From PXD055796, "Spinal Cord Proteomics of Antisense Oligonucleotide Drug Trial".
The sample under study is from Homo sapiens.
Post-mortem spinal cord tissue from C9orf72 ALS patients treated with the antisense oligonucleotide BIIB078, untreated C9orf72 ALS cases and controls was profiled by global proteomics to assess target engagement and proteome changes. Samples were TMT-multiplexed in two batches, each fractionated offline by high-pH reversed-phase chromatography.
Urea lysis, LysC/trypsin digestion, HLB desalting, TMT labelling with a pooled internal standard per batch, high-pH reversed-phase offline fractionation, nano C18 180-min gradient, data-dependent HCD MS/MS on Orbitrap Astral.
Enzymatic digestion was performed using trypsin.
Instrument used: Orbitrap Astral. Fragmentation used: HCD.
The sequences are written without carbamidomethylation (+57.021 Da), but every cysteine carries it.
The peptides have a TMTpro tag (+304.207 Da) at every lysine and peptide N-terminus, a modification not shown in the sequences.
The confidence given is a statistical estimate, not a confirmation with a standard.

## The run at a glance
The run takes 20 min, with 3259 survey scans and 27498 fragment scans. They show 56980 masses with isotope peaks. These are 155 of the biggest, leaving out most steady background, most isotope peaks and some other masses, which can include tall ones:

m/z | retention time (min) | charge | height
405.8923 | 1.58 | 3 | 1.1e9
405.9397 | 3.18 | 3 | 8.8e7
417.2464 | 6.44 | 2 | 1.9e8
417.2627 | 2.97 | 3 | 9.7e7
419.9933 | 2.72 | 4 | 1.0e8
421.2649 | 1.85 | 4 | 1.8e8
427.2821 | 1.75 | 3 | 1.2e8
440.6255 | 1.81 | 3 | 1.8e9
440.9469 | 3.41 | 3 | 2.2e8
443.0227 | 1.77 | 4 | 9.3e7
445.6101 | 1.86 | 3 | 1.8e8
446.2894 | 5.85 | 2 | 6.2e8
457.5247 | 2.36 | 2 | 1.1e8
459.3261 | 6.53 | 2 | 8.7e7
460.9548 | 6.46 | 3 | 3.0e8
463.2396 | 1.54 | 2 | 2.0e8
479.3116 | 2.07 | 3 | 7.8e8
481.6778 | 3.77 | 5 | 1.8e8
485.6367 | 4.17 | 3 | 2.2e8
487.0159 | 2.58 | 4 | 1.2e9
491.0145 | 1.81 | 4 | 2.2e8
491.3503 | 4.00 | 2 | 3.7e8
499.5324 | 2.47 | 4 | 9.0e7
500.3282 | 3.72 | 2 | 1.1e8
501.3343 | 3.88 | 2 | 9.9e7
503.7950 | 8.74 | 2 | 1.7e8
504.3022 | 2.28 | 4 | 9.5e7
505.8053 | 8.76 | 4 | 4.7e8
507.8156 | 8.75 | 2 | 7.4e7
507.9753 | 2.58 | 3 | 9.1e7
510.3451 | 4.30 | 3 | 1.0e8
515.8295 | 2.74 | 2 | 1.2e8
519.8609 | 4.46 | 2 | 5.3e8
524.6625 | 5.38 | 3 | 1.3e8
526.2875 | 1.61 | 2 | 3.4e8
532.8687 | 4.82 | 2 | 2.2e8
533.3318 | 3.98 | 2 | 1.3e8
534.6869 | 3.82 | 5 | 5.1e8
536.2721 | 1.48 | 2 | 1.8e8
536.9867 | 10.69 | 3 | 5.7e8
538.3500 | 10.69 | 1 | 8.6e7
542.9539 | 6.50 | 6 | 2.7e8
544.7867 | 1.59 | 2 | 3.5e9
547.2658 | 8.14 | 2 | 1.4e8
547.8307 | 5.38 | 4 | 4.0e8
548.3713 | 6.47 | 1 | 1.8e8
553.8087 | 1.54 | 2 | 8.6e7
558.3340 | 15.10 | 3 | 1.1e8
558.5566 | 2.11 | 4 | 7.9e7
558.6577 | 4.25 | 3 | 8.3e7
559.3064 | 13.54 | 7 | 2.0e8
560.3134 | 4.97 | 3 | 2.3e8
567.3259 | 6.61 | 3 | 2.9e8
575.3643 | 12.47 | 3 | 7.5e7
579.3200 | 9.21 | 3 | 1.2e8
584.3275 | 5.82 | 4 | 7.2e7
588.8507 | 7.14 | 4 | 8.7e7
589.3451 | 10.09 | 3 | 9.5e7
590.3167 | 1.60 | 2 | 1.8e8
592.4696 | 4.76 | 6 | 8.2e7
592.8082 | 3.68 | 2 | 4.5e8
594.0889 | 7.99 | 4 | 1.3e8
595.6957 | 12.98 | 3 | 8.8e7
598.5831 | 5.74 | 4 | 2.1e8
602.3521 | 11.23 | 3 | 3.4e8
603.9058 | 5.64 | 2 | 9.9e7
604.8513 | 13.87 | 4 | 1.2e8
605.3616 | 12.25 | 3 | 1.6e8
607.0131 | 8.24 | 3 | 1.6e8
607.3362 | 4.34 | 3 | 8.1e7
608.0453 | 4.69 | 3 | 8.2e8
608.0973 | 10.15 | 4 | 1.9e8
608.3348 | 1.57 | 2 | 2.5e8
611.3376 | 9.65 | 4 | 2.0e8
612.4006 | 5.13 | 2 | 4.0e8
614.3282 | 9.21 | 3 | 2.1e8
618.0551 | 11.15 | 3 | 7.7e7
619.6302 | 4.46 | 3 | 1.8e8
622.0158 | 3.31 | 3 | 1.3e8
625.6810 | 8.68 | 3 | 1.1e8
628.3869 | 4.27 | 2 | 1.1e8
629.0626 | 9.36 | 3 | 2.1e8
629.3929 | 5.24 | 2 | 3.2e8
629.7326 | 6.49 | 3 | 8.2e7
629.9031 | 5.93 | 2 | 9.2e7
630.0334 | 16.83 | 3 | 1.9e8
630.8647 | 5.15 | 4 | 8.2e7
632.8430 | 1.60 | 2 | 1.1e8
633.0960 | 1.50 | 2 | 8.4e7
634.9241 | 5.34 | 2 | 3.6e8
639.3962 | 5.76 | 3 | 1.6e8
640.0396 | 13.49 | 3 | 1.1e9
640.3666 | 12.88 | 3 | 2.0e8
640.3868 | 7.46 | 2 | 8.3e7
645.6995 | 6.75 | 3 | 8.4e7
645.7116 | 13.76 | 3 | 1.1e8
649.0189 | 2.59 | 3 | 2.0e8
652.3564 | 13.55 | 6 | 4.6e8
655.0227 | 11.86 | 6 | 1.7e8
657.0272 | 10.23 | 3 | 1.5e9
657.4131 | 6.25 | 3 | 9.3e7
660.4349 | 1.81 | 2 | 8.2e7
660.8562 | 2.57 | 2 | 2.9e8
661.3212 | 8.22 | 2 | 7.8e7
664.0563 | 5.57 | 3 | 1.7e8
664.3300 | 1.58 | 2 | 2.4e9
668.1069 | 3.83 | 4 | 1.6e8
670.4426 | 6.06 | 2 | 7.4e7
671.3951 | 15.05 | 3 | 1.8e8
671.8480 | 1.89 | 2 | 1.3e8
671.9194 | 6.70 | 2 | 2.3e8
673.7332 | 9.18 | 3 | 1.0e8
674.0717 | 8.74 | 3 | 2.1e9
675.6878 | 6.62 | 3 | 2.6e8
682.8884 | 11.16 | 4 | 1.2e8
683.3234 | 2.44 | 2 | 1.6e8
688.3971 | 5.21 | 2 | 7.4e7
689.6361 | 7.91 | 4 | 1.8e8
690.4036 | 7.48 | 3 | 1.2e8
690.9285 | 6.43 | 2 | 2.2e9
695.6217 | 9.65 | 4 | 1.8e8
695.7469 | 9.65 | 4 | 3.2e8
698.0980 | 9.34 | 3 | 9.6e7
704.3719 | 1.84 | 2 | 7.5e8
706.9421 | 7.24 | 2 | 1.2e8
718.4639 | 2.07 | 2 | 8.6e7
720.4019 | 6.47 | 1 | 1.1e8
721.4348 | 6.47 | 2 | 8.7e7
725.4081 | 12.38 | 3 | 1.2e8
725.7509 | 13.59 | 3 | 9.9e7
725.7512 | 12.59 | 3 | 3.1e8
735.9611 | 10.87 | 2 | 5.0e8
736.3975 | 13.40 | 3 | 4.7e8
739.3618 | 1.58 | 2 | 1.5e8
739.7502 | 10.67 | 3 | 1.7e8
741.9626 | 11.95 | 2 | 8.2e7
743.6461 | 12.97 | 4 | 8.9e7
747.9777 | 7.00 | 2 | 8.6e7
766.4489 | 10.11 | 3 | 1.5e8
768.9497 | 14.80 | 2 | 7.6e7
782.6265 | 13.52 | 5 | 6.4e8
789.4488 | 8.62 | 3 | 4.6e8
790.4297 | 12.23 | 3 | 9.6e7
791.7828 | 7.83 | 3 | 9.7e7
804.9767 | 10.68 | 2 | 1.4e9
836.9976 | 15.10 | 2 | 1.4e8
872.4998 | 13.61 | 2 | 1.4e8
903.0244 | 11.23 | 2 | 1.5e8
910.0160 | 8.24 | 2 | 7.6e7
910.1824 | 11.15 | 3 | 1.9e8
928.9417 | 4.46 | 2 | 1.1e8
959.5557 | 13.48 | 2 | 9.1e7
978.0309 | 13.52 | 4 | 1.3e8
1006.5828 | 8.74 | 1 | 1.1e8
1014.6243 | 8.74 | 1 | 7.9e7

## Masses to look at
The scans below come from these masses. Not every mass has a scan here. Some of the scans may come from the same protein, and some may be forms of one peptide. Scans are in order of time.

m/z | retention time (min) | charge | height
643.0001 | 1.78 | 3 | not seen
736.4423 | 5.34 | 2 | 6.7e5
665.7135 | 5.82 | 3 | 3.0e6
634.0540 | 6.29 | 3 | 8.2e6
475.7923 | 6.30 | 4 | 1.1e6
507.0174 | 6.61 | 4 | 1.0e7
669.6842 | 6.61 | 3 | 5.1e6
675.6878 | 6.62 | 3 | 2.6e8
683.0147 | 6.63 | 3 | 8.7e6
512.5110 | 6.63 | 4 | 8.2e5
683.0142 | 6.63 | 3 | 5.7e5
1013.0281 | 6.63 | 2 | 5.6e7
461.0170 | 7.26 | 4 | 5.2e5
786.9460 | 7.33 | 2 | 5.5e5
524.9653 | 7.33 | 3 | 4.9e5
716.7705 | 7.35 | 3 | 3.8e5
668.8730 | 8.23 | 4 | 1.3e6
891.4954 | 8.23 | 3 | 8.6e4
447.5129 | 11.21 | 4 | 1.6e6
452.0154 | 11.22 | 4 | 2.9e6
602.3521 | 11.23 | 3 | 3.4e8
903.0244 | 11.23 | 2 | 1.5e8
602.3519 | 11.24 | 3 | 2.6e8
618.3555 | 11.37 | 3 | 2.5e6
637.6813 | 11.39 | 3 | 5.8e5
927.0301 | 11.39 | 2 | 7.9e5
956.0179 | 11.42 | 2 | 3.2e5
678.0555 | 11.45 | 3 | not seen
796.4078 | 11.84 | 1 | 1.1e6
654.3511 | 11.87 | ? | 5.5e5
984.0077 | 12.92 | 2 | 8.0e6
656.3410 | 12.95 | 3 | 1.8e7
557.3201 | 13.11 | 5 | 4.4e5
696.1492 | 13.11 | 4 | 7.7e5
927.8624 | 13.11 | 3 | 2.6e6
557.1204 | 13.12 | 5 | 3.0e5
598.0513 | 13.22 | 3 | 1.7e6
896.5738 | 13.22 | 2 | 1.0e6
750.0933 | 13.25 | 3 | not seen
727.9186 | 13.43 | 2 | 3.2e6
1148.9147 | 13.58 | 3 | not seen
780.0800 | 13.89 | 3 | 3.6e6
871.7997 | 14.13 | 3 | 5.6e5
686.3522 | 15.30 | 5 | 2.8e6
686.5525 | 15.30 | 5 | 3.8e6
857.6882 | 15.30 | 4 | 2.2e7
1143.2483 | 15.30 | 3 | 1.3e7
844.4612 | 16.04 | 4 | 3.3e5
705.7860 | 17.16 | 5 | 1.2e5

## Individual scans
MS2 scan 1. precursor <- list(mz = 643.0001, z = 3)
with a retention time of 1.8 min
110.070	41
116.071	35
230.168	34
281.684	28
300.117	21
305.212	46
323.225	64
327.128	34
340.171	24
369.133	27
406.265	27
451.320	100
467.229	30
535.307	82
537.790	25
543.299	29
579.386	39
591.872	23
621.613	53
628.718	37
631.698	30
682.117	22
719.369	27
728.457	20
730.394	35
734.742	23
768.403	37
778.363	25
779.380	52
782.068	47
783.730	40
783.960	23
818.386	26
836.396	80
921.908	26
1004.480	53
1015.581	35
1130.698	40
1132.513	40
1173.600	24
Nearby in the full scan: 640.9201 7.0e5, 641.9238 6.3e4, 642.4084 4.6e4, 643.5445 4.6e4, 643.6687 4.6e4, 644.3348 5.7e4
Ion assignments:
  451.320 y1
  579.386 y2
  406.265 b1
  535.307 b2
  779.380 b4
  836.396 b5
  1004.480 b7
  281.684 y2-NH3++
  537.790 y7-NH3++
  818.386 b5-H2O
Best candidate: TEEDGPANTEQK - 99%
From: Zinc finger and SCAN domain-containing protein 18 (ZSCAN18, Q8TBC5)

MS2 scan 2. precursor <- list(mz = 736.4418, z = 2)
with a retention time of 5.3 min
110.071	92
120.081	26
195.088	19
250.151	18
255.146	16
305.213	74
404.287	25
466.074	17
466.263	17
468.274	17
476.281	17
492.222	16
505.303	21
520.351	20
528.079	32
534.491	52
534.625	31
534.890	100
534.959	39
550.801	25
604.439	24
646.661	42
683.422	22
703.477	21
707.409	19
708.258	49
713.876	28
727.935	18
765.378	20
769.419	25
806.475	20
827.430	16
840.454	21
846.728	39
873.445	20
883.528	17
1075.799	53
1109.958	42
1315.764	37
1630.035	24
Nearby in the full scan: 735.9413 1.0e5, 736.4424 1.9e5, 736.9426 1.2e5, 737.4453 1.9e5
Ion assignments:
  769.419 y4
  840.454 y5
  703.477 b4
  468.274 y6-H2O++
  604.439 a3
  727.935 precursor-NH3++
  305.213 tag ion
Best candidate: TLLASACK - 30%; else anything else - 70%
From: Elongator complex protein 2 (ELP2, Q6IA86), if the peptide is right

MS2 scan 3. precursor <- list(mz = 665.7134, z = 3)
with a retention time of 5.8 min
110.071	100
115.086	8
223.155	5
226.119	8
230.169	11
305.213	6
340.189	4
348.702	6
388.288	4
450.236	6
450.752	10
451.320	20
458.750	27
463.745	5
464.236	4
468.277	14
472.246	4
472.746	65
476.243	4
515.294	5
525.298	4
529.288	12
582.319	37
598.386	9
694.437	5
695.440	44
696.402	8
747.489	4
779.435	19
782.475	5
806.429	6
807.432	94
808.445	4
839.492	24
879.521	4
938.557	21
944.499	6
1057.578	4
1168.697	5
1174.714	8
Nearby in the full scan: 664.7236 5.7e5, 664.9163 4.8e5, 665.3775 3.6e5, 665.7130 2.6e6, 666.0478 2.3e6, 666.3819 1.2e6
Ion assignments:
  451.320 y1
  598.386 y2
  695.440 y3
  782.475 y4
  839.492 y5
  938.557 y6
  468.277 b1
  525.298 b2
  582.319 b3
  807.432 b5
  944.499 b6
  472.746 b6++
  1057.578 b7
  529.288 b7++
  463.745 b6-H2O++
  464.236 b6-NH3++
  779.435 a5
  226.119 internal PQ
  110.071 immonium H
  305.213 tag ion
Best candidate: YGGPQHIVGSPFK - 99%
From: Filamin-C (FLNC, Q14315)

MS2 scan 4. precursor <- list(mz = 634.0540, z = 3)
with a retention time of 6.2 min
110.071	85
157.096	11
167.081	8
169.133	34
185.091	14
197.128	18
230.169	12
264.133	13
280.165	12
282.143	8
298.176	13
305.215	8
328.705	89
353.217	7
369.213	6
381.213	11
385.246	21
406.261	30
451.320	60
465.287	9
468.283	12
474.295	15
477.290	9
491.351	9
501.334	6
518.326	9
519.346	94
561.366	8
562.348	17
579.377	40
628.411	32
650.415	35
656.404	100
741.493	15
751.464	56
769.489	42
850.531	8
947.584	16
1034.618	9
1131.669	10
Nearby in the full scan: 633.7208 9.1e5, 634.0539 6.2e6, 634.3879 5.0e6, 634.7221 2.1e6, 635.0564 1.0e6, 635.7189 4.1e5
Ion assignments:
  451.320 y1
  579.377 y2
  650.415 y3
  751.464 y4
  850.531 y5
  947.584 y6
  474.295 y6++
  1034.618 y7
  1131.669 y8
  406.261 b1
  519.346 b2
  656.404 b3
  328.705 b3++
  769.489 b4
  385.246 b4++
  477.290 b6++
  561.366 y2-H2O
  562.348 y2-NH3
  465.287 y6-H2O++
  501.334 b2-H2O
  468.283 b6-H2O++
  491.351 a2
  628.411 a3
  741.493 a4
  157.096 internal PS-CO
  167.081 internal PS-H2O
  169.133 internal PV-CO
  185.091 internal PS
  197.128 internal PV
  264.133 internal PSP-H2O
  280.165 internal LPS-H2O
  282.143 internal PSP
  298.176 internal LPS
  369.213 internal PVTA
  381.213 internal PSPV
  110.071 immonium H
  305.215 tag ion
Best candidate: TIHLPSPVTAQK - 99%
From: Elongation factor 2 (EEF2, P13639)

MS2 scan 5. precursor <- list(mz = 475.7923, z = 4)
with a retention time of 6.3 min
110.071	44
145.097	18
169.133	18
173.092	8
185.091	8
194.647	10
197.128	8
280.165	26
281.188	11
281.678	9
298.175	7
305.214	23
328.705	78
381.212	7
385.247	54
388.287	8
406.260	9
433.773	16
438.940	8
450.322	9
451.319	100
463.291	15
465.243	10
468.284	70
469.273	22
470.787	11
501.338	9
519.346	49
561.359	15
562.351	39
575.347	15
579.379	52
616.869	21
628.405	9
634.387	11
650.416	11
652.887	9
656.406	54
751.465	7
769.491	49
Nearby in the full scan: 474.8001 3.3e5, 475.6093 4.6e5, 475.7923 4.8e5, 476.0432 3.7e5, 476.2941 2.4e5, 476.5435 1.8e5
The same neutral mass as scan 4, in a different charge state and at about the same time. The peaks in common include that scan's b3, b3++, b4, b4++, y1, y2, y3 and y4.
Ion assignments:
  451.319 y1
  579.379 y2
  650.416 y3
  751.465 y4
  406.260 b1
  519.346 b2
  656.406 b3
  328.705 b3++
  769.491 b4
  385.247 b4++
  433.773 b5++
  575.347 b8++
  562.351 y2-NH3
  281.678 y2-NH3++
  501.338 b2-H2O
  468.284 b6-H2O++
  616.869 b9-H2O++
  628.405 a3
  145.097 internal TA-CO
  169.133 internal PV-CO
  173.092 internal TA
  185.091 internal PS
  197.128 internal PV
  280.165 internal LPS-H2O
  298.175 internal LPS
  381.212 internal PSPV
  110.071 immonium H
  305.214 tag ion
Best candidate: TIHLPSPVTAQK - 99%
From: Elongation factor 2 (EEF2, P13639)

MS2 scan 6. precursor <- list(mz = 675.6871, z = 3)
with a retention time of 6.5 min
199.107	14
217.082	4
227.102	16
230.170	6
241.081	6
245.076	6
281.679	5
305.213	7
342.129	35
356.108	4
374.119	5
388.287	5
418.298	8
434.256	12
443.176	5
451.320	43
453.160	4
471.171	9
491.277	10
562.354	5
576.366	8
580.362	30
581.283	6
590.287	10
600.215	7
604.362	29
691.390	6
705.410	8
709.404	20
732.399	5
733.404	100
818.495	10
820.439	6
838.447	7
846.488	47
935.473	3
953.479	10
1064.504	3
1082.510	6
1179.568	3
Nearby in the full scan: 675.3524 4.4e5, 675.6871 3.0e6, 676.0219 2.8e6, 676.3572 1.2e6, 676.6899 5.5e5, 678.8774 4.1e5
Ion assignments:
  451.320 y1
  580.362 y2
  709.404 y3
  838.447 y4
  953.479 y5
  1082.510 y6
  1179.568 y7
  590.287 y7++
  434.256 b1
  491.277 b2
  604.362 b3
  733.404 b4
  846.488 b5
  562.354 y2-H2O
  281.679 y2-H2O++
  691.390 y3-H2O
  820.439 y4-H2O
  1064.504 y6-H2O
  581.283 y7-H2O++
  576.366 a3
  705.410 a4
  818.495 a5
  199.107 internal PE-CO
  217.082 internal ED-CO
  227.102 internal PE
  245.076 internal ED
  342.129 internal PED
  356.108 internal EDE-H2O
  374.119 internal EDE
  471.171 internal PEDE
  600.215 internal PEDEE
  305.213 tag ion
Best candidate: EGLELPEDEEEK - 99%
From: Heat shock protein HSP 90-alpha (HSP90AA1, P07900) (or a close relative)

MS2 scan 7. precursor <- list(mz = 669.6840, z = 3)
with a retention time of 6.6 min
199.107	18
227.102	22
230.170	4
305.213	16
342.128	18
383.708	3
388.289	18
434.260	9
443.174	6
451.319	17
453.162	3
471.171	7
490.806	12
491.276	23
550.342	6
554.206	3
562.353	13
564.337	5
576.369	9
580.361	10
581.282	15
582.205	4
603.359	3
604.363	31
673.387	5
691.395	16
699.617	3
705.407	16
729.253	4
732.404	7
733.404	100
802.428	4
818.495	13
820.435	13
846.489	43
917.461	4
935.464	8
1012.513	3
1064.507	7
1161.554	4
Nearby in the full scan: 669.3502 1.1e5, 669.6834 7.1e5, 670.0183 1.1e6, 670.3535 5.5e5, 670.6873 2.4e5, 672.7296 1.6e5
Relative to scan 6, this peptide measures about 18.01 Da lighter. The peaks in common include that scan's b1, b2, b3, b4, b5, y1 and y2. Moved by the same mass: scan 6's y3 to 691.395, y4 to 820.435, y5 to 935.464, y6 to 1064.507, y7 to 1161.554.
Ion assignments:
  451.319 y1
  580.361 y2
  691.395 y3
  820.435 y4
  935.464 y5
  1064.507 y6
  1161.554 y7
  581.282 y7++
  434.260 b1
  491.276 b2
  604.363 b3
  733.404 b4
  846.489 b5
  562.353 y2-H2O
  673.387 y3-H2O
  802.428 y4-H2O
  917.461 y5-H2O
  576.369 a3
  705.407 a4
  818.495 a5
  199.107 internal PE-CO
  227.102 internal PE
  342.128 internal PED
  471.171 internal PEDE
  582.205 internal PEDEE(-h2o)
  305.213 tag ion
Best candidate: EGLELPEDEE(-h2o)EK - 75%; else EGLELPEDEEE(-h2o)K - 10%
From: Heat shock protein HSP 90-alpha (HSP90AA1, P07900) (or a close relative)

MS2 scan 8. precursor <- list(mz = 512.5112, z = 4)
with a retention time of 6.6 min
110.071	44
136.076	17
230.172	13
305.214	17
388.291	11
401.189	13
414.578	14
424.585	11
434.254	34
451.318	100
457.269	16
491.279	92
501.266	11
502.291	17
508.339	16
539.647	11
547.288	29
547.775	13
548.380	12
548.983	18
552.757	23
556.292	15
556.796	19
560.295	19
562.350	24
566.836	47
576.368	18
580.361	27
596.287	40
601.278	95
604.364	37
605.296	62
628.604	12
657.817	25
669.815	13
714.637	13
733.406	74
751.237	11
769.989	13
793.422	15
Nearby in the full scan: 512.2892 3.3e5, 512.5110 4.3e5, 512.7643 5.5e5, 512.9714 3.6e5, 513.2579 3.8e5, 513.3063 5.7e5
Against scan 6, this peptide measures about 21.98 Da heavier. The peaks in common include that scan's b1, b2, b3, b4, y1 and y2. Shifted by that mass, divided by the ion's charge: that scan's y7++ to 601.278.
Ion assignments:
  451.318 y1
  580.361 y2
  552.757 y6++
  601.278 y7++
  657.817 y8++
  434.254 b1
  491.279 b2
  604.364 b3
  733.406 b4
  562.350 y2-H2O
  576.368 a3
  751.237 internal PED(na)EEE
  305.214 tag ion
Best candidate: EGLELPEDEEEK, carrying a sodium ion in place of a proton (+21.982 Da) at an undetermined site - 90%
From: Heat shock protein HSP 90-alpha (HSP90AA1, P07900) (or a close relative)

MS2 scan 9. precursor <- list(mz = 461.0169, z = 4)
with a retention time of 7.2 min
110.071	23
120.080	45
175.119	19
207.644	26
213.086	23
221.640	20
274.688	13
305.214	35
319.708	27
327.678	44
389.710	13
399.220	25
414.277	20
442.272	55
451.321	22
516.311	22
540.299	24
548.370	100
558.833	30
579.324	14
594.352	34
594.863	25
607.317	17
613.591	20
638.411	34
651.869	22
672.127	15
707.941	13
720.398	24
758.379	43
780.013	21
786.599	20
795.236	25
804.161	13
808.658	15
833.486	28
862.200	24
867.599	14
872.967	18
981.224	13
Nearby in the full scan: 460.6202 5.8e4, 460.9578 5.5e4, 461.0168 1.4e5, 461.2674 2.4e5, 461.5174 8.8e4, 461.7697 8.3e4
Ion assignments:
  175.119 y1
  638.411 y5
  319.708 y5++
  558.833 y9++
  594.352 y10++
  651.869 y11++
  442.272 b1
  221.640 b1++
  327.678 b3++
  389.710 b5-H2O++
  414.277 a1
  110.071 immonium H
  120.080 immonium F
  305.214 tag ion
Best candidate: HPDAALFFPPLRR - 99%
From: Matrix metalloproteinase-28 (MMP28, Q9H239)

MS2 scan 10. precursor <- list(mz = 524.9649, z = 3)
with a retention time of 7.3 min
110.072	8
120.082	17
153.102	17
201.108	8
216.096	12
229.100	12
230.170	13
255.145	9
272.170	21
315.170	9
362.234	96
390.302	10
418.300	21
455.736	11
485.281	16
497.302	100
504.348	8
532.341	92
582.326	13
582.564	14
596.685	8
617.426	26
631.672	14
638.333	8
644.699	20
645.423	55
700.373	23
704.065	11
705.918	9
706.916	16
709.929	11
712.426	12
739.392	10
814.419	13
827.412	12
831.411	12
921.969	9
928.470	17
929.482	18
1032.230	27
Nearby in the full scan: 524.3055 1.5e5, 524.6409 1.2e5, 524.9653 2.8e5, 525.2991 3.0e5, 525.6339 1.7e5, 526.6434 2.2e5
Ion assignments:
  272.170 y2
  485.281 y4
  700.373 y6
  831.411 y7
  928.470 y8
  418.300 b1
  532.341 b2
  645.423 b3
  255.145 y2-NH3
  455.736 y8-H2O++
  390.302 a1
  504.348 a2
  617.426 a3
  929.482 y8 13C
Best candidate: LNIPMSQVNPR - 99%
From: Sodium/potassium-transporting ATPase subunit alpha-2 (ATP1A2, P50993)

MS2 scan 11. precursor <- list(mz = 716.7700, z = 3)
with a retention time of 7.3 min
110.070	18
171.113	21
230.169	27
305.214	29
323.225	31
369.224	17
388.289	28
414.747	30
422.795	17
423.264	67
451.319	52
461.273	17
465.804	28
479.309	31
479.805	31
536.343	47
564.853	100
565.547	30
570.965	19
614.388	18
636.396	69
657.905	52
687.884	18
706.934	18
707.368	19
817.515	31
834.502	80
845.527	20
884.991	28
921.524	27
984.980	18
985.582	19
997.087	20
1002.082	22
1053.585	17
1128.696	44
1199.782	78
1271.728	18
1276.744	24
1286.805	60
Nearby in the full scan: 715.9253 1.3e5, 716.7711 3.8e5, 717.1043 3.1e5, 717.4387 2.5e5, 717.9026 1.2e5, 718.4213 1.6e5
Ion assignments:
  451.319 y1
  636.396 y3
  369.224 y4++
  834.502 y5
  921.524 y6
  461.273 y6++
  845.527 b5
  423.264 b5++
  479.805 b6++
  536.343 b7++
  1128.696 b8
  564.853 b8++
  614.388 b9++
  657.905 b10++
  414.747 b5-NH3++
  817.515 a5
  171.113 internal LG
  305.214 tag ion
Best candidate: REAALILGVSPTANK - 99%
From: Mitochondrial import inner membrane translocase subunit TIM14 (DNAJC19, Q96DA6)

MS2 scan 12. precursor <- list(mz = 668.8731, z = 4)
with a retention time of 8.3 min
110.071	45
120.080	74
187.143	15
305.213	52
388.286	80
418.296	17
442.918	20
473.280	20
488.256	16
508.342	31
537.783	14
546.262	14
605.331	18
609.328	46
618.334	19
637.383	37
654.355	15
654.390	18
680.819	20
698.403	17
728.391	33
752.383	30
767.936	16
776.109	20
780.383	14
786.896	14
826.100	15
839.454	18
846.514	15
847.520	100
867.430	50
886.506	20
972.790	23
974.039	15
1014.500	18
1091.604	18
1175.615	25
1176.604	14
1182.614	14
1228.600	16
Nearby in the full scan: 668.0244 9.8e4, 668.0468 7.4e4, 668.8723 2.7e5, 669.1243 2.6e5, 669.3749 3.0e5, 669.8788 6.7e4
Ion assignments:
  508.342 y2
  637.383 y3
  847.520 y5
  1091.604 y13++
  605.331 b2
  867.430 b4
  1014.500 b5
  609.328 b9+++
  110.071 immonium H
  120.080 immonium F
  305.213 tag ion
Best candidate: WNFDFQNHKPLEGK - 99%
From: Cyclin-dependent kinase inhibitor 1B (CDKN1B, P46527)

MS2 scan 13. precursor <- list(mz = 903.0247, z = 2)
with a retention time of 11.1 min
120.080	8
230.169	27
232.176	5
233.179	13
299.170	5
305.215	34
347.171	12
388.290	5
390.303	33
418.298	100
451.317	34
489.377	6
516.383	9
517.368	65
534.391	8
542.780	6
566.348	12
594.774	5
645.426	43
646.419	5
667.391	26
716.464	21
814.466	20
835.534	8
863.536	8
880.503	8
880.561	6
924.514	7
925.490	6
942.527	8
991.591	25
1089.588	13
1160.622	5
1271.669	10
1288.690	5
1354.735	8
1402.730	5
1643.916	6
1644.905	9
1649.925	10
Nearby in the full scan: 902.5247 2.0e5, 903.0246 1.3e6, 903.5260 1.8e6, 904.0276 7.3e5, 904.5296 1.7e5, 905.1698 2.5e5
Ion assignments:
  451.317 y1
  566.348 y2
  667.391 y3
  814.466 y4
  942.527 y5
  1089.588 y6
  1160.622 y7
  1288.690 y8
  418.298 b1
  517.368 b2
  645.426 b3
  716.464 b4
  863.536 b5
  991.591 b6
  1354.735 b9
  924.514 y5-H2O
  925.490 y5-NH3
  1271.669 y8-NH3
  390.303 a1
  489.377 a2
  835.534 a5
  299.170 internal VQA
  347.171 internal QAF
  120.080 immonium F
  305.215 tag ion
Best candidate: LVQAFQFTDK - 99%
From: Peroxiredoxin-1 (PRDX1, Q06830)

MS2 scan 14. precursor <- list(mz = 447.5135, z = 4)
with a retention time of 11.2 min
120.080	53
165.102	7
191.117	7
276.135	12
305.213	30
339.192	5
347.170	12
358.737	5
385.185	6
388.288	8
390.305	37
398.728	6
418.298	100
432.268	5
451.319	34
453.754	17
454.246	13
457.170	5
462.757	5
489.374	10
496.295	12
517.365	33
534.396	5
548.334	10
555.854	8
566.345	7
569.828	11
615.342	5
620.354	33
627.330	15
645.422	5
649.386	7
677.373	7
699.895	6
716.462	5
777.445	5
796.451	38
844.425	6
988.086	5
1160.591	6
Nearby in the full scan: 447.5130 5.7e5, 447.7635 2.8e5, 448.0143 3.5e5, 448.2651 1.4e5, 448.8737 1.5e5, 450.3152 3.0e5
Relative to scan 13, this peptide measures about 18.01 Da lighter. Shared peaks include that scan's b1, b2, b3, b4, y1 and y2. Moved by the same mass: scan 13's y3 to 649.386, y4 to 796.451.
Ion assignments:
  451.319 y1
  566.345 y2
  649.386 y3
  796.451 y4
  398.728 y4++
  462.757 y5++
  418.298 b1
  517.365 b2
  645.422 b3
  716.462 b4
  548.334 y2-H2O
  453.754 y5-H2O++
  454.246 y5-NH3++
  627.330 y8-NH3++
  390.305 a1
  489.374 a2
  276.135 internal FQ
  347.170 internal QAF
  120.080 immonium F
  305.213 tag ion
Best candidate: LVQAFQFT(-h2o)DK - 65%; else LVQAFQFTD(-h2o)K - 25%
From: Peroxiredoxin-1 (PRDX1, Q06830)

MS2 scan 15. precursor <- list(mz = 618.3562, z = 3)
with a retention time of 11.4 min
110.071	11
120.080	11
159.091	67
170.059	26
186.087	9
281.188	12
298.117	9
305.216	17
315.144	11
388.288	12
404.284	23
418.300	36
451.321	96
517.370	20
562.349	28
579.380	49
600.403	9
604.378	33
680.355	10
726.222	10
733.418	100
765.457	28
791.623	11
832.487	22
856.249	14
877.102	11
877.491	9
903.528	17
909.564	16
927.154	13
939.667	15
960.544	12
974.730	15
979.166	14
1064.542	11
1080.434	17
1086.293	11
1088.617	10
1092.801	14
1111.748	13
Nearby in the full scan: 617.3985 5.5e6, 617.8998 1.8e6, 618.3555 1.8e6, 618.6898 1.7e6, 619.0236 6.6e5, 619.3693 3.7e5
Ion assignments:
  451.321 y1
  579.380 y2
  765.457 y3
  418.300 b1
  604.378 b2
  733.418 b3
  832.487 b4
  903.528 b5
  960.544 b6
  1088.617 b7
  562.349 y2-NH3
  186.087 internal GQ
  315.144 internal QW
  159.091 immonium W
  305.216 tag ion
Best candidate: LWEVAGQWQK - 99%
From: Protein phosphatase 1F (PPM1F, P49593)

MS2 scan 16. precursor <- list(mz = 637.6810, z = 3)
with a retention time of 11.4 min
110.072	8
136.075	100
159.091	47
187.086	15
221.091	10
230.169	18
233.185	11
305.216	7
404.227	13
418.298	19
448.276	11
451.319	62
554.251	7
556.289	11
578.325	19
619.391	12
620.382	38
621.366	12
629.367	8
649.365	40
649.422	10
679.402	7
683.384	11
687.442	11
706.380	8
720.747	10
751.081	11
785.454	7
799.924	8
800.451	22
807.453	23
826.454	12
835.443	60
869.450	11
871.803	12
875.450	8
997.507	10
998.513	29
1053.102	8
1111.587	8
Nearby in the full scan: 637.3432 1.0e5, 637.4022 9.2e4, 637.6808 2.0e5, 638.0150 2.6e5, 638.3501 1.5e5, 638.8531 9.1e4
Ion assignments:
  451.319 y1
  800.451 y4
  418.298 b1
  578.325 b2
  649.365 b3
  835.443 b4
  998.513 b5
  1111.587 b6
  621.366 a3
  807.453 a4
  221.091 internal YG
  136.075 immonium Y
  159.091 immonium W
  305.216 tag ion
Best candidate: LCAWYLYGEK - 99%
From: Malonyl-CoA decarboxylase, mitochondrial (MLYCD, O95822)

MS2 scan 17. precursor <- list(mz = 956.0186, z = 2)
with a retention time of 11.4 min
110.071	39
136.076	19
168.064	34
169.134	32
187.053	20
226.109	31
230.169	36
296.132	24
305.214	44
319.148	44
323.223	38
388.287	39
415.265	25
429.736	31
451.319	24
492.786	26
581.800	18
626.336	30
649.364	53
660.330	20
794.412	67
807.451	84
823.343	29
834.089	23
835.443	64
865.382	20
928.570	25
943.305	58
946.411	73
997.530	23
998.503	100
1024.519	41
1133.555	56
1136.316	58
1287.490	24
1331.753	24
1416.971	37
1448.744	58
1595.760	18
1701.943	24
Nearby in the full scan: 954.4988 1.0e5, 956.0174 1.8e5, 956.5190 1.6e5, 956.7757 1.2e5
Same neutral mass as scan 16, at another charge and at about the same time. Shared peaks include scan 16's b3, b4, b5 and y1.
Ion assignments:
  451.319 y1
  649.364 b3
  835.443 b4
  998.503 b5
  807.451 a4
  136.076 immonium Y
  305.214 tag ion
Best candidate: LCAWYLYGEK - 90%
From: Malonyl-CoA decarboxylase, mitochondrial (MLYCD, O95822)

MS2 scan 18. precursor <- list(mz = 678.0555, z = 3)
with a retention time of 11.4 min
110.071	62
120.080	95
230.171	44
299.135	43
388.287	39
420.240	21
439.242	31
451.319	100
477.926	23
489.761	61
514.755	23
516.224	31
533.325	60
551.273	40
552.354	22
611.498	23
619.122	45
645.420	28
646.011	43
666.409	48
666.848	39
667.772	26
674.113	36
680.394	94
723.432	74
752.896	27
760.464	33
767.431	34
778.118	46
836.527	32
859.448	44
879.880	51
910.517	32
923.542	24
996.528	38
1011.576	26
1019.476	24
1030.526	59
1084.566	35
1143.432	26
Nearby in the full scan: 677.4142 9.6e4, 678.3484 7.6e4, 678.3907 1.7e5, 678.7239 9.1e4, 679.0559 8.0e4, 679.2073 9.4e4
Ion assignments:
  451.319 y1
  666.409 y3
  723.432 y4
  923.542 y6
  420.240 b1
  533.325 b2
  680.394 b3
  767.431 b4
  996.528 b6
  120.080 immonium F
Best candidate: N(deam)LFSQTLSLGSQK - 99%
From: NAD-dependent protein deacetylase sirtuin-2 (SIRT2, Q8IXJ6)

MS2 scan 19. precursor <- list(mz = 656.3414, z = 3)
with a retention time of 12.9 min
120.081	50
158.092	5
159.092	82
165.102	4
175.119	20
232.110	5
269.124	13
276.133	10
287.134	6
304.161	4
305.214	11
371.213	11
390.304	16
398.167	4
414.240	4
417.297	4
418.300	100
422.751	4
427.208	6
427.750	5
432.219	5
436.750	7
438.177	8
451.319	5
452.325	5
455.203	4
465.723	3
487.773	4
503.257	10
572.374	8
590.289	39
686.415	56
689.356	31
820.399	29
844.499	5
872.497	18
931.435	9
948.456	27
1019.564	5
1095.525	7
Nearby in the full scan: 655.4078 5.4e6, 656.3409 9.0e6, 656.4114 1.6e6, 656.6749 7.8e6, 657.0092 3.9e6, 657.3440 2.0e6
Ion assignments:
  175.119 y1
  304.161 y2
  432.219 y3
  503.257 y4
  590.289 y5
  689.356 y6
  820.399 y7
  948.456 y8
  1095.525 y9
  418.300 b1
  572.374 b3
  686.415 b4
  872.497 b5
  1019.564 b6
  158.092 y1-NH3
  287.134 y2-NH3
  931.435 y8-NH3
  465.723 y8-H2O++
  390.304 a1
  844.499 a5
  269.124 internal PGN
  276.133 internal FQ
  455.203 internal PGNW
  120.081 immonium F
  159.092 immonium W
  305.214 tag ion
Best candidate: IPGNWFQMVSAQER - 99%
From: Filamin-C (FLNC, Q14315)

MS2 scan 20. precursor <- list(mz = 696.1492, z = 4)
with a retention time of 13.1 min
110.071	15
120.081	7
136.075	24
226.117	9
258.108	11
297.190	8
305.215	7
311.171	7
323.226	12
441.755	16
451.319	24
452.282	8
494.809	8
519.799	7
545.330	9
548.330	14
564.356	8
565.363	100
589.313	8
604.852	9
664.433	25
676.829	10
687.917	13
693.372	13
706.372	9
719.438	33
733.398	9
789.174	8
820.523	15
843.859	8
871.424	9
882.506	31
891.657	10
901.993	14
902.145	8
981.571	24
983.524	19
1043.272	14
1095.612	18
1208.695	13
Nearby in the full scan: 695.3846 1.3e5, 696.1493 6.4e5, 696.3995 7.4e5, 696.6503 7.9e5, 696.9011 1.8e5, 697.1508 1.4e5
Ion assignments:
  451.319 y1
  664.433 y3
  820.523 y5
  494.809 y7++
  545.330 y8++
  452.282 b1
  565.363 b2
  719.438 b4
  882.506 b5
  981.571 b6
  1095.612 b8
  1208.695 b9
  548.330 y2-NH3
  226.117 internal PAG
  258.108 internal QE
  120.081 immonium F
  136.075 immonium Y
  305.215 tag ion
Best candidate: FLPGYVGGIQEGAVTPAGVVNK - 99%
From: 7-dehydrocholesterol reductase (DHCR7, Q9UBM7)

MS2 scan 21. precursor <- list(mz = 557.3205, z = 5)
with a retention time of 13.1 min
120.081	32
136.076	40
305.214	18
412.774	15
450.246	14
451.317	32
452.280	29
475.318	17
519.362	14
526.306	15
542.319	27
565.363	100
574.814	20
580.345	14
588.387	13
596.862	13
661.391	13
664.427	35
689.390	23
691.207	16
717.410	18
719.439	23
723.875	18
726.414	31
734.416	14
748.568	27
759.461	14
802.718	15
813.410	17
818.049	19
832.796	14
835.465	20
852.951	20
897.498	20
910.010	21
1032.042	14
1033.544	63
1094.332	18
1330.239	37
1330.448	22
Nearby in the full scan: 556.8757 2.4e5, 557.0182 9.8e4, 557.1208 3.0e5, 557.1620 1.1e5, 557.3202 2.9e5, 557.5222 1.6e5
Ion assignments:
  451.317 y1
  664.427 y3
  452.280 b1
  565.363 b2
  719.439 b4
  835.465 y14-NH3++
  120.081 immonium F
  136.076 immonium Y
  305.214 tag ion
Best candidate: FLPGYVGGIQEGAVTPAGVVNK with an M+1 precursor - 60%; else anything else - 40%
From: 7-dehydrocholesterol reductase (DHCR7, Q9UBM7), if the peptide is right

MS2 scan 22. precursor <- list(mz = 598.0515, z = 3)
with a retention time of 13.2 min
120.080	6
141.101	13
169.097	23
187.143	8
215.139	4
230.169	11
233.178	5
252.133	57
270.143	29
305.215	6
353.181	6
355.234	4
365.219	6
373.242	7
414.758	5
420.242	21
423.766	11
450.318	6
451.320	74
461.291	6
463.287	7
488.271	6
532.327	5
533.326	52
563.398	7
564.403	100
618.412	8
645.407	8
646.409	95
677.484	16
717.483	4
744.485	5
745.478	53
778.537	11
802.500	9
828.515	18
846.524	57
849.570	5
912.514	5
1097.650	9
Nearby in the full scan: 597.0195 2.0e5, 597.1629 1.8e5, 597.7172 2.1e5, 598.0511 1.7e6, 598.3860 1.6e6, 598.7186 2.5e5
Ion assignments:
  451.320 y1
  564.403 y2
  677.484 y3
  778.537 y4
  849.570 y5
  420.242 b1
  533.326 b2
  646.409 b3
  745.478 b4
  846.524 b5
  828.515 b5-H2O
  1097.650 b8-H2O
  618.412 a3
  717.483 a4
  141.101 internal PA-CO
  169.097 internal PA
  187.143 internal TI-CO
  215.139 internal TI
  252.133 internal TPA-H2O
  270.143 internal TPA
  305.215 tag ion
Best candidate: DLIVTPATILK - 99%
From: Branched-chain-amino-acid aminotransferase, cytosolic (BCAT1, P54687)

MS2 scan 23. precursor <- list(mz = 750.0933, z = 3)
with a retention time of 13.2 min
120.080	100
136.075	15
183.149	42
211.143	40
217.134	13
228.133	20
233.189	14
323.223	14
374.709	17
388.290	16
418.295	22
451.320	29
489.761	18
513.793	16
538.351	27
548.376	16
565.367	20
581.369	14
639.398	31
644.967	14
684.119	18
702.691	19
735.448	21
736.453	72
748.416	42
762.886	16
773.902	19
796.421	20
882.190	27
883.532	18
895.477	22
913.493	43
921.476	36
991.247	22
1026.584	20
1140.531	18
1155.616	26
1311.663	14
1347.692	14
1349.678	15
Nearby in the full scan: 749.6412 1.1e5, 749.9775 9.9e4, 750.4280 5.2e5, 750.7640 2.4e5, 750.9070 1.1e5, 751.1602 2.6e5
Ion assignments:
  451.320 y1
  538.351 y2
  639.398 y3
  736.453 y4
  883.532 y5
  418.295 b1
  913.493 b6
  1026.584 b7
  1155.616 b8
  748.416 b5-H2O
  895.477 b6-H2O
  183.149 internal PI-CO
  211.143 internal PI
  120.080 immonium F
Best candidate: ISSSSFIEPIFPTSK - 99%
From: Protein O-mannosyl-transferase TMTC3 (TMTC3, Q6ZXV5)

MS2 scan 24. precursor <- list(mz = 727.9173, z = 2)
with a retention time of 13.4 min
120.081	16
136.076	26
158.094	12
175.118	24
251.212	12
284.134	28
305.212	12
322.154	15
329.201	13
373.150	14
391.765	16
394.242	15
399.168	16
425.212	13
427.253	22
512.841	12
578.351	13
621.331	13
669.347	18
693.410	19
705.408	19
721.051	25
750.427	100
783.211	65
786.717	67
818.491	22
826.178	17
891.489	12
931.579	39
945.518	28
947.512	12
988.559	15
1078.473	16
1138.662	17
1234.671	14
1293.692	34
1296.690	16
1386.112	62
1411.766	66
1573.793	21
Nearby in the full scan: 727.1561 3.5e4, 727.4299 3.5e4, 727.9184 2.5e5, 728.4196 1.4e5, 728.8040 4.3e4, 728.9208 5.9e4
Ion assignments:
  175.118 y1
  750.427 y5
  705.408 b4
  818.491 b5
  931.579 b6
  158.094 y1-NH3
  427.253 internal VVDL
  136.076 immonium Y
  305.212 tag ion
Best candidate: SVVDLLYWR - 98%
From: Reticulon-4 (RTN4, Q9NQC3)

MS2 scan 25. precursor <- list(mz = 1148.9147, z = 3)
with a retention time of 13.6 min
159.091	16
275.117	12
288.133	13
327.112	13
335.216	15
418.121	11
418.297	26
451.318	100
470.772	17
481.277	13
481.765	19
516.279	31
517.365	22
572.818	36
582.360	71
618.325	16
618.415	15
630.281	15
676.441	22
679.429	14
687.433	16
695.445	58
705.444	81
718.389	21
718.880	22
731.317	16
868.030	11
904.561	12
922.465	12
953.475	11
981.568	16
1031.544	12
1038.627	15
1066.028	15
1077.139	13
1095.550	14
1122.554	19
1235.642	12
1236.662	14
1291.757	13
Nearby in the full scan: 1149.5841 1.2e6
Ion assignments:
  451.318 y1
  582.360 y2
  695.445 y3
  418.297 b1
  517.365 b2
  618.415 b3
  705.444 b4
  1122.554 b7
  1235.642 b8
  687.433 b4-H2O
  288.133 internal WT
  418.121 internal PCC
  731.317 internal PCCIVT
  159.091 immonium W
Best candidate: LVTSPCCIVTSTYGWTAN(deam)M(ox)ERIMK with an M+1 precursor - 85%; else LVTSPCCIVTSTYGWTANM(ox)ERIMK with an M+2 precursor - 5%
From: Heat shock protein HSP 90-alpha (HSP90AA1, P07900)

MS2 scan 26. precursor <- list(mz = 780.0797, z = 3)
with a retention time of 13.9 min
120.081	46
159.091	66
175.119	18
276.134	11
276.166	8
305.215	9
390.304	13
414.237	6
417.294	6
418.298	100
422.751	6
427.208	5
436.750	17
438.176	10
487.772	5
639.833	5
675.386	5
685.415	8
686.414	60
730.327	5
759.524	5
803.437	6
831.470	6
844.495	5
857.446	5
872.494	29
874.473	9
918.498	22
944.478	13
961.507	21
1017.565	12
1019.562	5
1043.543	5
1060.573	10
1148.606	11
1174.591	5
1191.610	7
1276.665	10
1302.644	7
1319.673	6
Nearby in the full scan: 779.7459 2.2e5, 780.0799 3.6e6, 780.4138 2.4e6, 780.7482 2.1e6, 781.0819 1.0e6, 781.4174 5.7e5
Against scan 19, this peptide measures about 371.21 Da heavier. Recurring here: that scan's b1, b4, b5, b6 and y1. Shifted by that mass: scan 19's y3 to 803.437 (y6 here), y4 to 874.473 (y7 here), y5 to 961.507 (y8 here), y6 to 1060.573 (y9 here), y7 to 1191.610 (y10 here).
Ion assignments:
  175.119 y1
  276.166 y2
  803.437 y6
  874.473 y7
  961.507 y8
  1060.573 y9
  1191.610 y10
  1319.673 y11
  418.298 b1
  686.414 b4
  872.494 b5
  1019.562 b6
  857.446 y7-NH3
  944.478 y8-NH3
  1043.543 y9-NH3
  1174.591 y10-NH3
  1302.644 y11-NH3
  390.304 a1
  844.495 a5
  276.134 internal FQ
  730.327 internal PGNWFQ
  120.081 immonium F
  159.091 immonium W
  305.215 tag ion
Best candidate: IPGNWFQMVSAQER(cit)LTR - 85%; else anything else - 15%
From: Filamin-C (FLNC, Q14315)

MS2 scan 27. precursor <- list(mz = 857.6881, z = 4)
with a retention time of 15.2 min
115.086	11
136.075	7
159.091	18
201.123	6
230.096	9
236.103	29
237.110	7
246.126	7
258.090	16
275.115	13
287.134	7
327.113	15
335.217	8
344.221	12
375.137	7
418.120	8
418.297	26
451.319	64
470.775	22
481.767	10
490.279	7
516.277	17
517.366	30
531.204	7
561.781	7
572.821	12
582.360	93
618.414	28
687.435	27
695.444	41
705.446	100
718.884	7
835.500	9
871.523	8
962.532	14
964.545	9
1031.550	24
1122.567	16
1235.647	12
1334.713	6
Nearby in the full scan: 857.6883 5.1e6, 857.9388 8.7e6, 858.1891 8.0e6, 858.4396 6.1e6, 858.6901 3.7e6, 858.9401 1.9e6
Ion assignments:
  451.319 y1
  582.360 y2
  695.444 y3
  418.297 b1
  517.366 b2
  618.414 b3
  705.446 b4
  962.532 b6
  1122.567 b7
  1235.647 b8
  1334.713 b9
  835.500 y4-NH3
  964.545 y5-NH3
  687.435 b4-H2O
  201.123 internal VT
  230.096 internal PC-CO
  258.090 internal PC
  287.134 internal ER(cit)
  418.120 internal PCC
  531.204 internal PCCI
  136.075 immonium Y
  159.091 immonium W
Best candidate: LVTSPCCIVTSTYGWTANMER(cit)IMK - 40%; else anything else - 60%
From: Heat shock protein HSP 90-alpha (HSP90AA1, P07900), if the peptide is right

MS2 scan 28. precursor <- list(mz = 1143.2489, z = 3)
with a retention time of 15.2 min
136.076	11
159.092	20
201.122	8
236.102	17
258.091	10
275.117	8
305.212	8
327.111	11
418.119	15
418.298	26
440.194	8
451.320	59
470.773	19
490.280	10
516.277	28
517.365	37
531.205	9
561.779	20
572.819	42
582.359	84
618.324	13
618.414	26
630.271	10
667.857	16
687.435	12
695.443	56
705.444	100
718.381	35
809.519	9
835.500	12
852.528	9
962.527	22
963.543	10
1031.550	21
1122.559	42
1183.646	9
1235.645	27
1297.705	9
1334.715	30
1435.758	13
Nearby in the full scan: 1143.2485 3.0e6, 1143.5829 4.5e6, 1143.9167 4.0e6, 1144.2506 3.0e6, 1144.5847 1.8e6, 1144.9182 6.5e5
Ion assignments:
  451.320 y1
  582.359 y2
  695.443 y3
  852.528 y4
  418.298 b1
  517.365 b2
  618.414 b3
  705.444 b4
  962.527 b6
  1122.559 b7
  1235.645 b8
  1334.715 b9
  1435.758 b10
  835.500 y4-NH3
  687.435 b4-H2O
  201.122 internal VT
  258.091 internal PC
  418.119 internal PCC
  531.205 internal PCCI
  630.271 internal PCCIV
  136.076 immonium Y
  159.092 immonium W
  305.212 tag ion
Best candidate: LVTSPCCIVTSTYGWTANMER(cit)IMK - 90%
From: Heat shock protein HSP 90-alpha (HSP90AA1, P07900)

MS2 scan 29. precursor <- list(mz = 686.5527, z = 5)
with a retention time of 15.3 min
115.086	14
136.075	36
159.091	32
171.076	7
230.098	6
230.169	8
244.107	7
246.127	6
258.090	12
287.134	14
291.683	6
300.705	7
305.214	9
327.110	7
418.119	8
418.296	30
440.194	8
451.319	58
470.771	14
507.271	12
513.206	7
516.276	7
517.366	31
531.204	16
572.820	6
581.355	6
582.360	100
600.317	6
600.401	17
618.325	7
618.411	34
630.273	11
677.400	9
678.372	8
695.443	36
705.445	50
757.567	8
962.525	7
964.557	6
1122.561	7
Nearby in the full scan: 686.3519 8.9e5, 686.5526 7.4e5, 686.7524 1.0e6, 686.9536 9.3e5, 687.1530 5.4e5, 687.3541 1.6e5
Ion assignments:
  451.319 y1
  582.360 y2
  291.683 y2++
  695.443 y3
  418.296 b1
  517.366 b2
  618.411 b3
  705.445 b4
  962.525 b6
  1122.561 b7
  600.401 b3-H2O
  244.107 internal GW
  258.090 internal PC
  418.119 internal PCC
  531.204 internal PCCI
  630.273 internal PCCIV
  136.075 immonium Y
  159.091 immonium W
  305.214 tag ion
Best candidate: LVTSPCCIVTSTYGWTAN(deam)MERIMK with an M+1 precursor - 85%; else LVTSPCCIVTSTYGWTANMERIMK with an M+2 precursor - 5%
From: Heat shock protein HSP 90-alpha (HSP90AA1, P07900)

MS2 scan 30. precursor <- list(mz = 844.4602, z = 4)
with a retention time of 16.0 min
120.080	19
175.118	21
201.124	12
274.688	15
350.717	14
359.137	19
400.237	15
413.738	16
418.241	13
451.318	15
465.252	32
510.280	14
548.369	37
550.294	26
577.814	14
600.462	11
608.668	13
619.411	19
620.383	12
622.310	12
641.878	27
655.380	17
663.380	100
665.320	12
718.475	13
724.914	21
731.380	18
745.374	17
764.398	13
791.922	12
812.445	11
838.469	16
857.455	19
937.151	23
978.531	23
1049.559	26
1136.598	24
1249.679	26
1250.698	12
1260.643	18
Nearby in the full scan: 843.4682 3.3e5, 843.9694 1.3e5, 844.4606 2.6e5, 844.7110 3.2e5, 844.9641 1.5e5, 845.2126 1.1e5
Ion assignments: nothing assigned
Best candidate: none found

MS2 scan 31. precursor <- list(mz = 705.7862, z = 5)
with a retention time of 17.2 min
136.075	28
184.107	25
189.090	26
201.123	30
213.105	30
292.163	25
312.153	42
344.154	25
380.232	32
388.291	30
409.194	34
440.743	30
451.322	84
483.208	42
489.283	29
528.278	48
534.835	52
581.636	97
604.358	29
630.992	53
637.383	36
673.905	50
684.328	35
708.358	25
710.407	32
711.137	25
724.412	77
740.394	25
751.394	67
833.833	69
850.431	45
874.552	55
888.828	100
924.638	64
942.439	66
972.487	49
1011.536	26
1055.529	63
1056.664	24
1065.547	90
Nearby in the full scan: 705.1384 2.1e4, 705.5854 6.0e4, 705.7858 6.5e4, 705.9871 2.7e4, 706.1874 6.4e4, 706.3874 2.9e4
Ion assignments:
  451.322 y1
  637.383 y3
  724.412 y4
  942.439 b5
  1055.529 b6
Best candidate: FMCAQLPNPVLDSISIIDTPGILSGEK with an M+1 precursor - 60%; else anything else - 40%
From: EH domain-containing protein 1 (EHD1, Q9H4M9), if the peptide is right

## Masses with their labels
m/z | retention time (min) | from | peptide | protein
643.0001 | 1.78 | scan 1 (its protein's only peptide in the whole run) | TEEDGPANTEQK | ZSCAN18 (rests on one peptide)
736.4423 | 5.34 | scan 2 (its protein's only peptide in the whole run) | TLLASACK (only a guess) | ELP2, if the peptide is right (rests on one peptide)
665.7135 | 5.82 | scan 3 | YGGPQHIVGSPFK | FLNC
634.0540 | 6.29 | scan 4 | TIHLPSPVTAQK | EEF2
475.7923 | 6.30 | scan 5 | TIHLPSPVTAQK | EEF2
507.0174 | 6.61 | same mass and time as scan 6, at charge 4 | EGLELPEDEEEK | HSP90AA1 (or a close relative)
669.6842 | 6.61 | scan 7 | EGLELPEDEE(-h2o)EK (site uncertain) | HSP90AA1 (or a close relative)
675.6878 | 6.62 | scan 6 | EGLELPEDEEEK | HSP90AA1 (or a close relative)
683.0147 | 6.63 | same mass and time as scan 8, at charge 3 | EGLELPEDEEEK, carrying a sodium ion in place of a proton (+21.982 Da) at an undetermined site | HSP90AA1 (or a close relative)
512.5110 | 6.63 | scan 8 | EGLELPEDEEEK and a sodium ion in place of a proton (+21.982 Da), position not fixed by the fragments | HSP90AA1 (or a close relative)
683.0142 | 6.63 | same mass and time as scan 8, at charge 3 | EGLELPEDEEEK with a sodium ion in place of a proton (+21.982 Da); the site is not settled | HSP90AA1 (or a close relative)
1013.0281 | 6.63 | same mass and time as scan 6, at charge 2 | EGLELPEDEEEK | HSP90AA1 (or a close relative)
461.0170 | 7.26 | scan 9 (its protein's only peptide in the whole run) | HPDAALFFPPLRR | MMP28 (rests on one peptide)
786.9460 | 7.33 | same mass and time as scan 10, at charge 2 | LNIPMSQVNPR | ATP1A2
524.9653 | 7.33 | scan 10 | LNIPMSQVNPR | ATP1A2
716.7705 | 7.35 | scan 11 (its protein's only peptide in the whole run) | REAALILGVSPTANK | DNAJC19 (rests on one peptide)
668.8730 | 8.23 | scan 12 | WNFDFQNHKPLEGK | CDKN1B
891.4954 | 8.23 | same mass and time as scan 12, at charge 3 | WNFDFQNHKPLEGK | CDKN1B
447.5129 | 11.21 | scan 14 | LVQAFQFT(-h2o)DK (site uncertain) | PRDX1
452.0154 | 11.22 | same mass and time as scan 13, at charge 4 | LVQAFQFTDK | PRDX1
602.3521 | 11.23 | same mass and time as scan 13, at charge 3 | LVQAFQFTDK | PRDX1
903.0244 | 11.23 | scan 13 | LVQAFQFTDK | PRDX1
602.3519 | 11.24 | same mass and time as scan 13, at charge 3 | LVQAFQFTDK | PRDX1
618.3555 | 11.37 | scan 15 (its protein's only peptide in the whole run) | LWEVAGQWQK | PPM1F (rests on one peptide)
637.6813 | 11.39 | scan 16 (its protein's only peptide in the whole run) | LCAWYLYGEK | MLYCD (rests on one peptide)
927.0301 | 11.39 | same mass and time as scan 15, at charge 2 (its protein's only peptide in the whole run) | LWEVAGQWQK | PPM1F (rests on one peptide)
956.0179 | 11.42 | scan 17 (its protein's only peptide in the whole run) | LCAWYLYGEK | MLYCD (rests on one peptide)
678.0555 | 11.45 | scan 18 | N(deam)LFSQTLSLGSQK | SIRT2
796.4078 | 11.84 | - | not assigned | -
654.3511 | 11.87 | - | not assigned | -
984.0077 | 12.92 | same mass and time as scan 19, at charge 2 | IPGNWFQMVSAQER | FLNC
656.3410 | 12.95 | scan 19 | IPGNWFQMVSAQER | FLNC
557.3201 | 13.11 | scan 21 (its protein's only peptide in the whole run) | FLPGYVGGIQEGAVTPAGVVNK with an M+1 precursor (uncertain) | DHCR7, if the peptide is right (rests on one peptide)
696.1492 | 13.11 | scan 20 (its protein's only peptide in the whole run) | FLPGYVGGIQEGAVTPAGVVNK | DHCR7 (rests on one peptide)
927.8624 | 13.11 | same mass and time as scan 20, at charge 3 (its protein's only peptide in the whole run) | FLPGYVGGIQEGAVTPAGVVNK | DHCR7 (rests on one peptide)
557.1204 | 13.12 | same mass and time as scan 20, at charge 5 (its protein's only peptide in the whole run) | FLPGYVGGIQEGAVTPAGVVNK | DHCR7 (rests on one peptide)
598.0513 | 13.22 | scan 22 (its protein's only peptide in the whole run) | DLIVTPATILK | BCAT1 (rests on one peptide)
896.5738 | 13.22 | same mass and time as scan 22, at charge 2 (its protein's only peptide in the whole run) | DLIVTPATILK | BCAT1 (rests on one peptide)
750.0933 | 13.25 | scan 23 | ISSSSFIEPIFPTSK | TMTC3
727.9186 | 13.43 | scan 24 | SVVDLLYWR | RTN4
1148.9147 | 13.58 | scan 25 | LVTSPCCIVTSTYGWTAN(deam)M(ox)ERIMK with an M+1 precursor | HSP90AA1
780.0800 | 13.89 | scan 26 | IPGNWFQMVSAQER(cit)LTR | FLNC
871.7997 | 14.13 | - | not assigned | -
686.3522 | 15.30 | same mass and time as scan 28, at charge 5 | LVTSPCCIVTSTYGWTANMER(cit)IMK | HSP90AA1
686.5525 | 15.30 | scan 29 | LVTSPCCIVTSTYGWTAN(deam)MERIMK with an M+1 precursor | HSP90AA1
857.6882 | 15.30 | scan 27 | LVTSPCCIVTSTYGWTANMER(cit)IMK (only a guess) | HSP90AA1, if the peptide is right
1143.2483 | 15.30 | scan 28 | LVTSPCCIVTSTYGWTANMER(cit)IMK | HSP90AA1
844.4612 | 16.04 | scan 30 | not assigned | -
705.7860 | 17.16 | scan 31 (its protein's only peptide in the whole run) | FMCAQLPNPVLDSISIIDTPGILSGEK with an M+1 precursor (uncertain) | EHD1, if the peptide is right (rests on one peptide)

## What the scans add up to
- Scans 3, 19 and 26: 3 peptides of Filamin-C (FLNC, Q14315). These scans cover residues 2160-2176 and 2577-2589 of its 2725 residues.
- Scans 6, 7, 8, 25, 28 and 29: 2 peptides of Heat shock protein HSP 90-alpha (HSP90AA1, P07900). These scans cover residues 547-558 and 592-615 of its 732 residues. 1 of the peptides could also come from a close relative. Scan 27 may belong here too.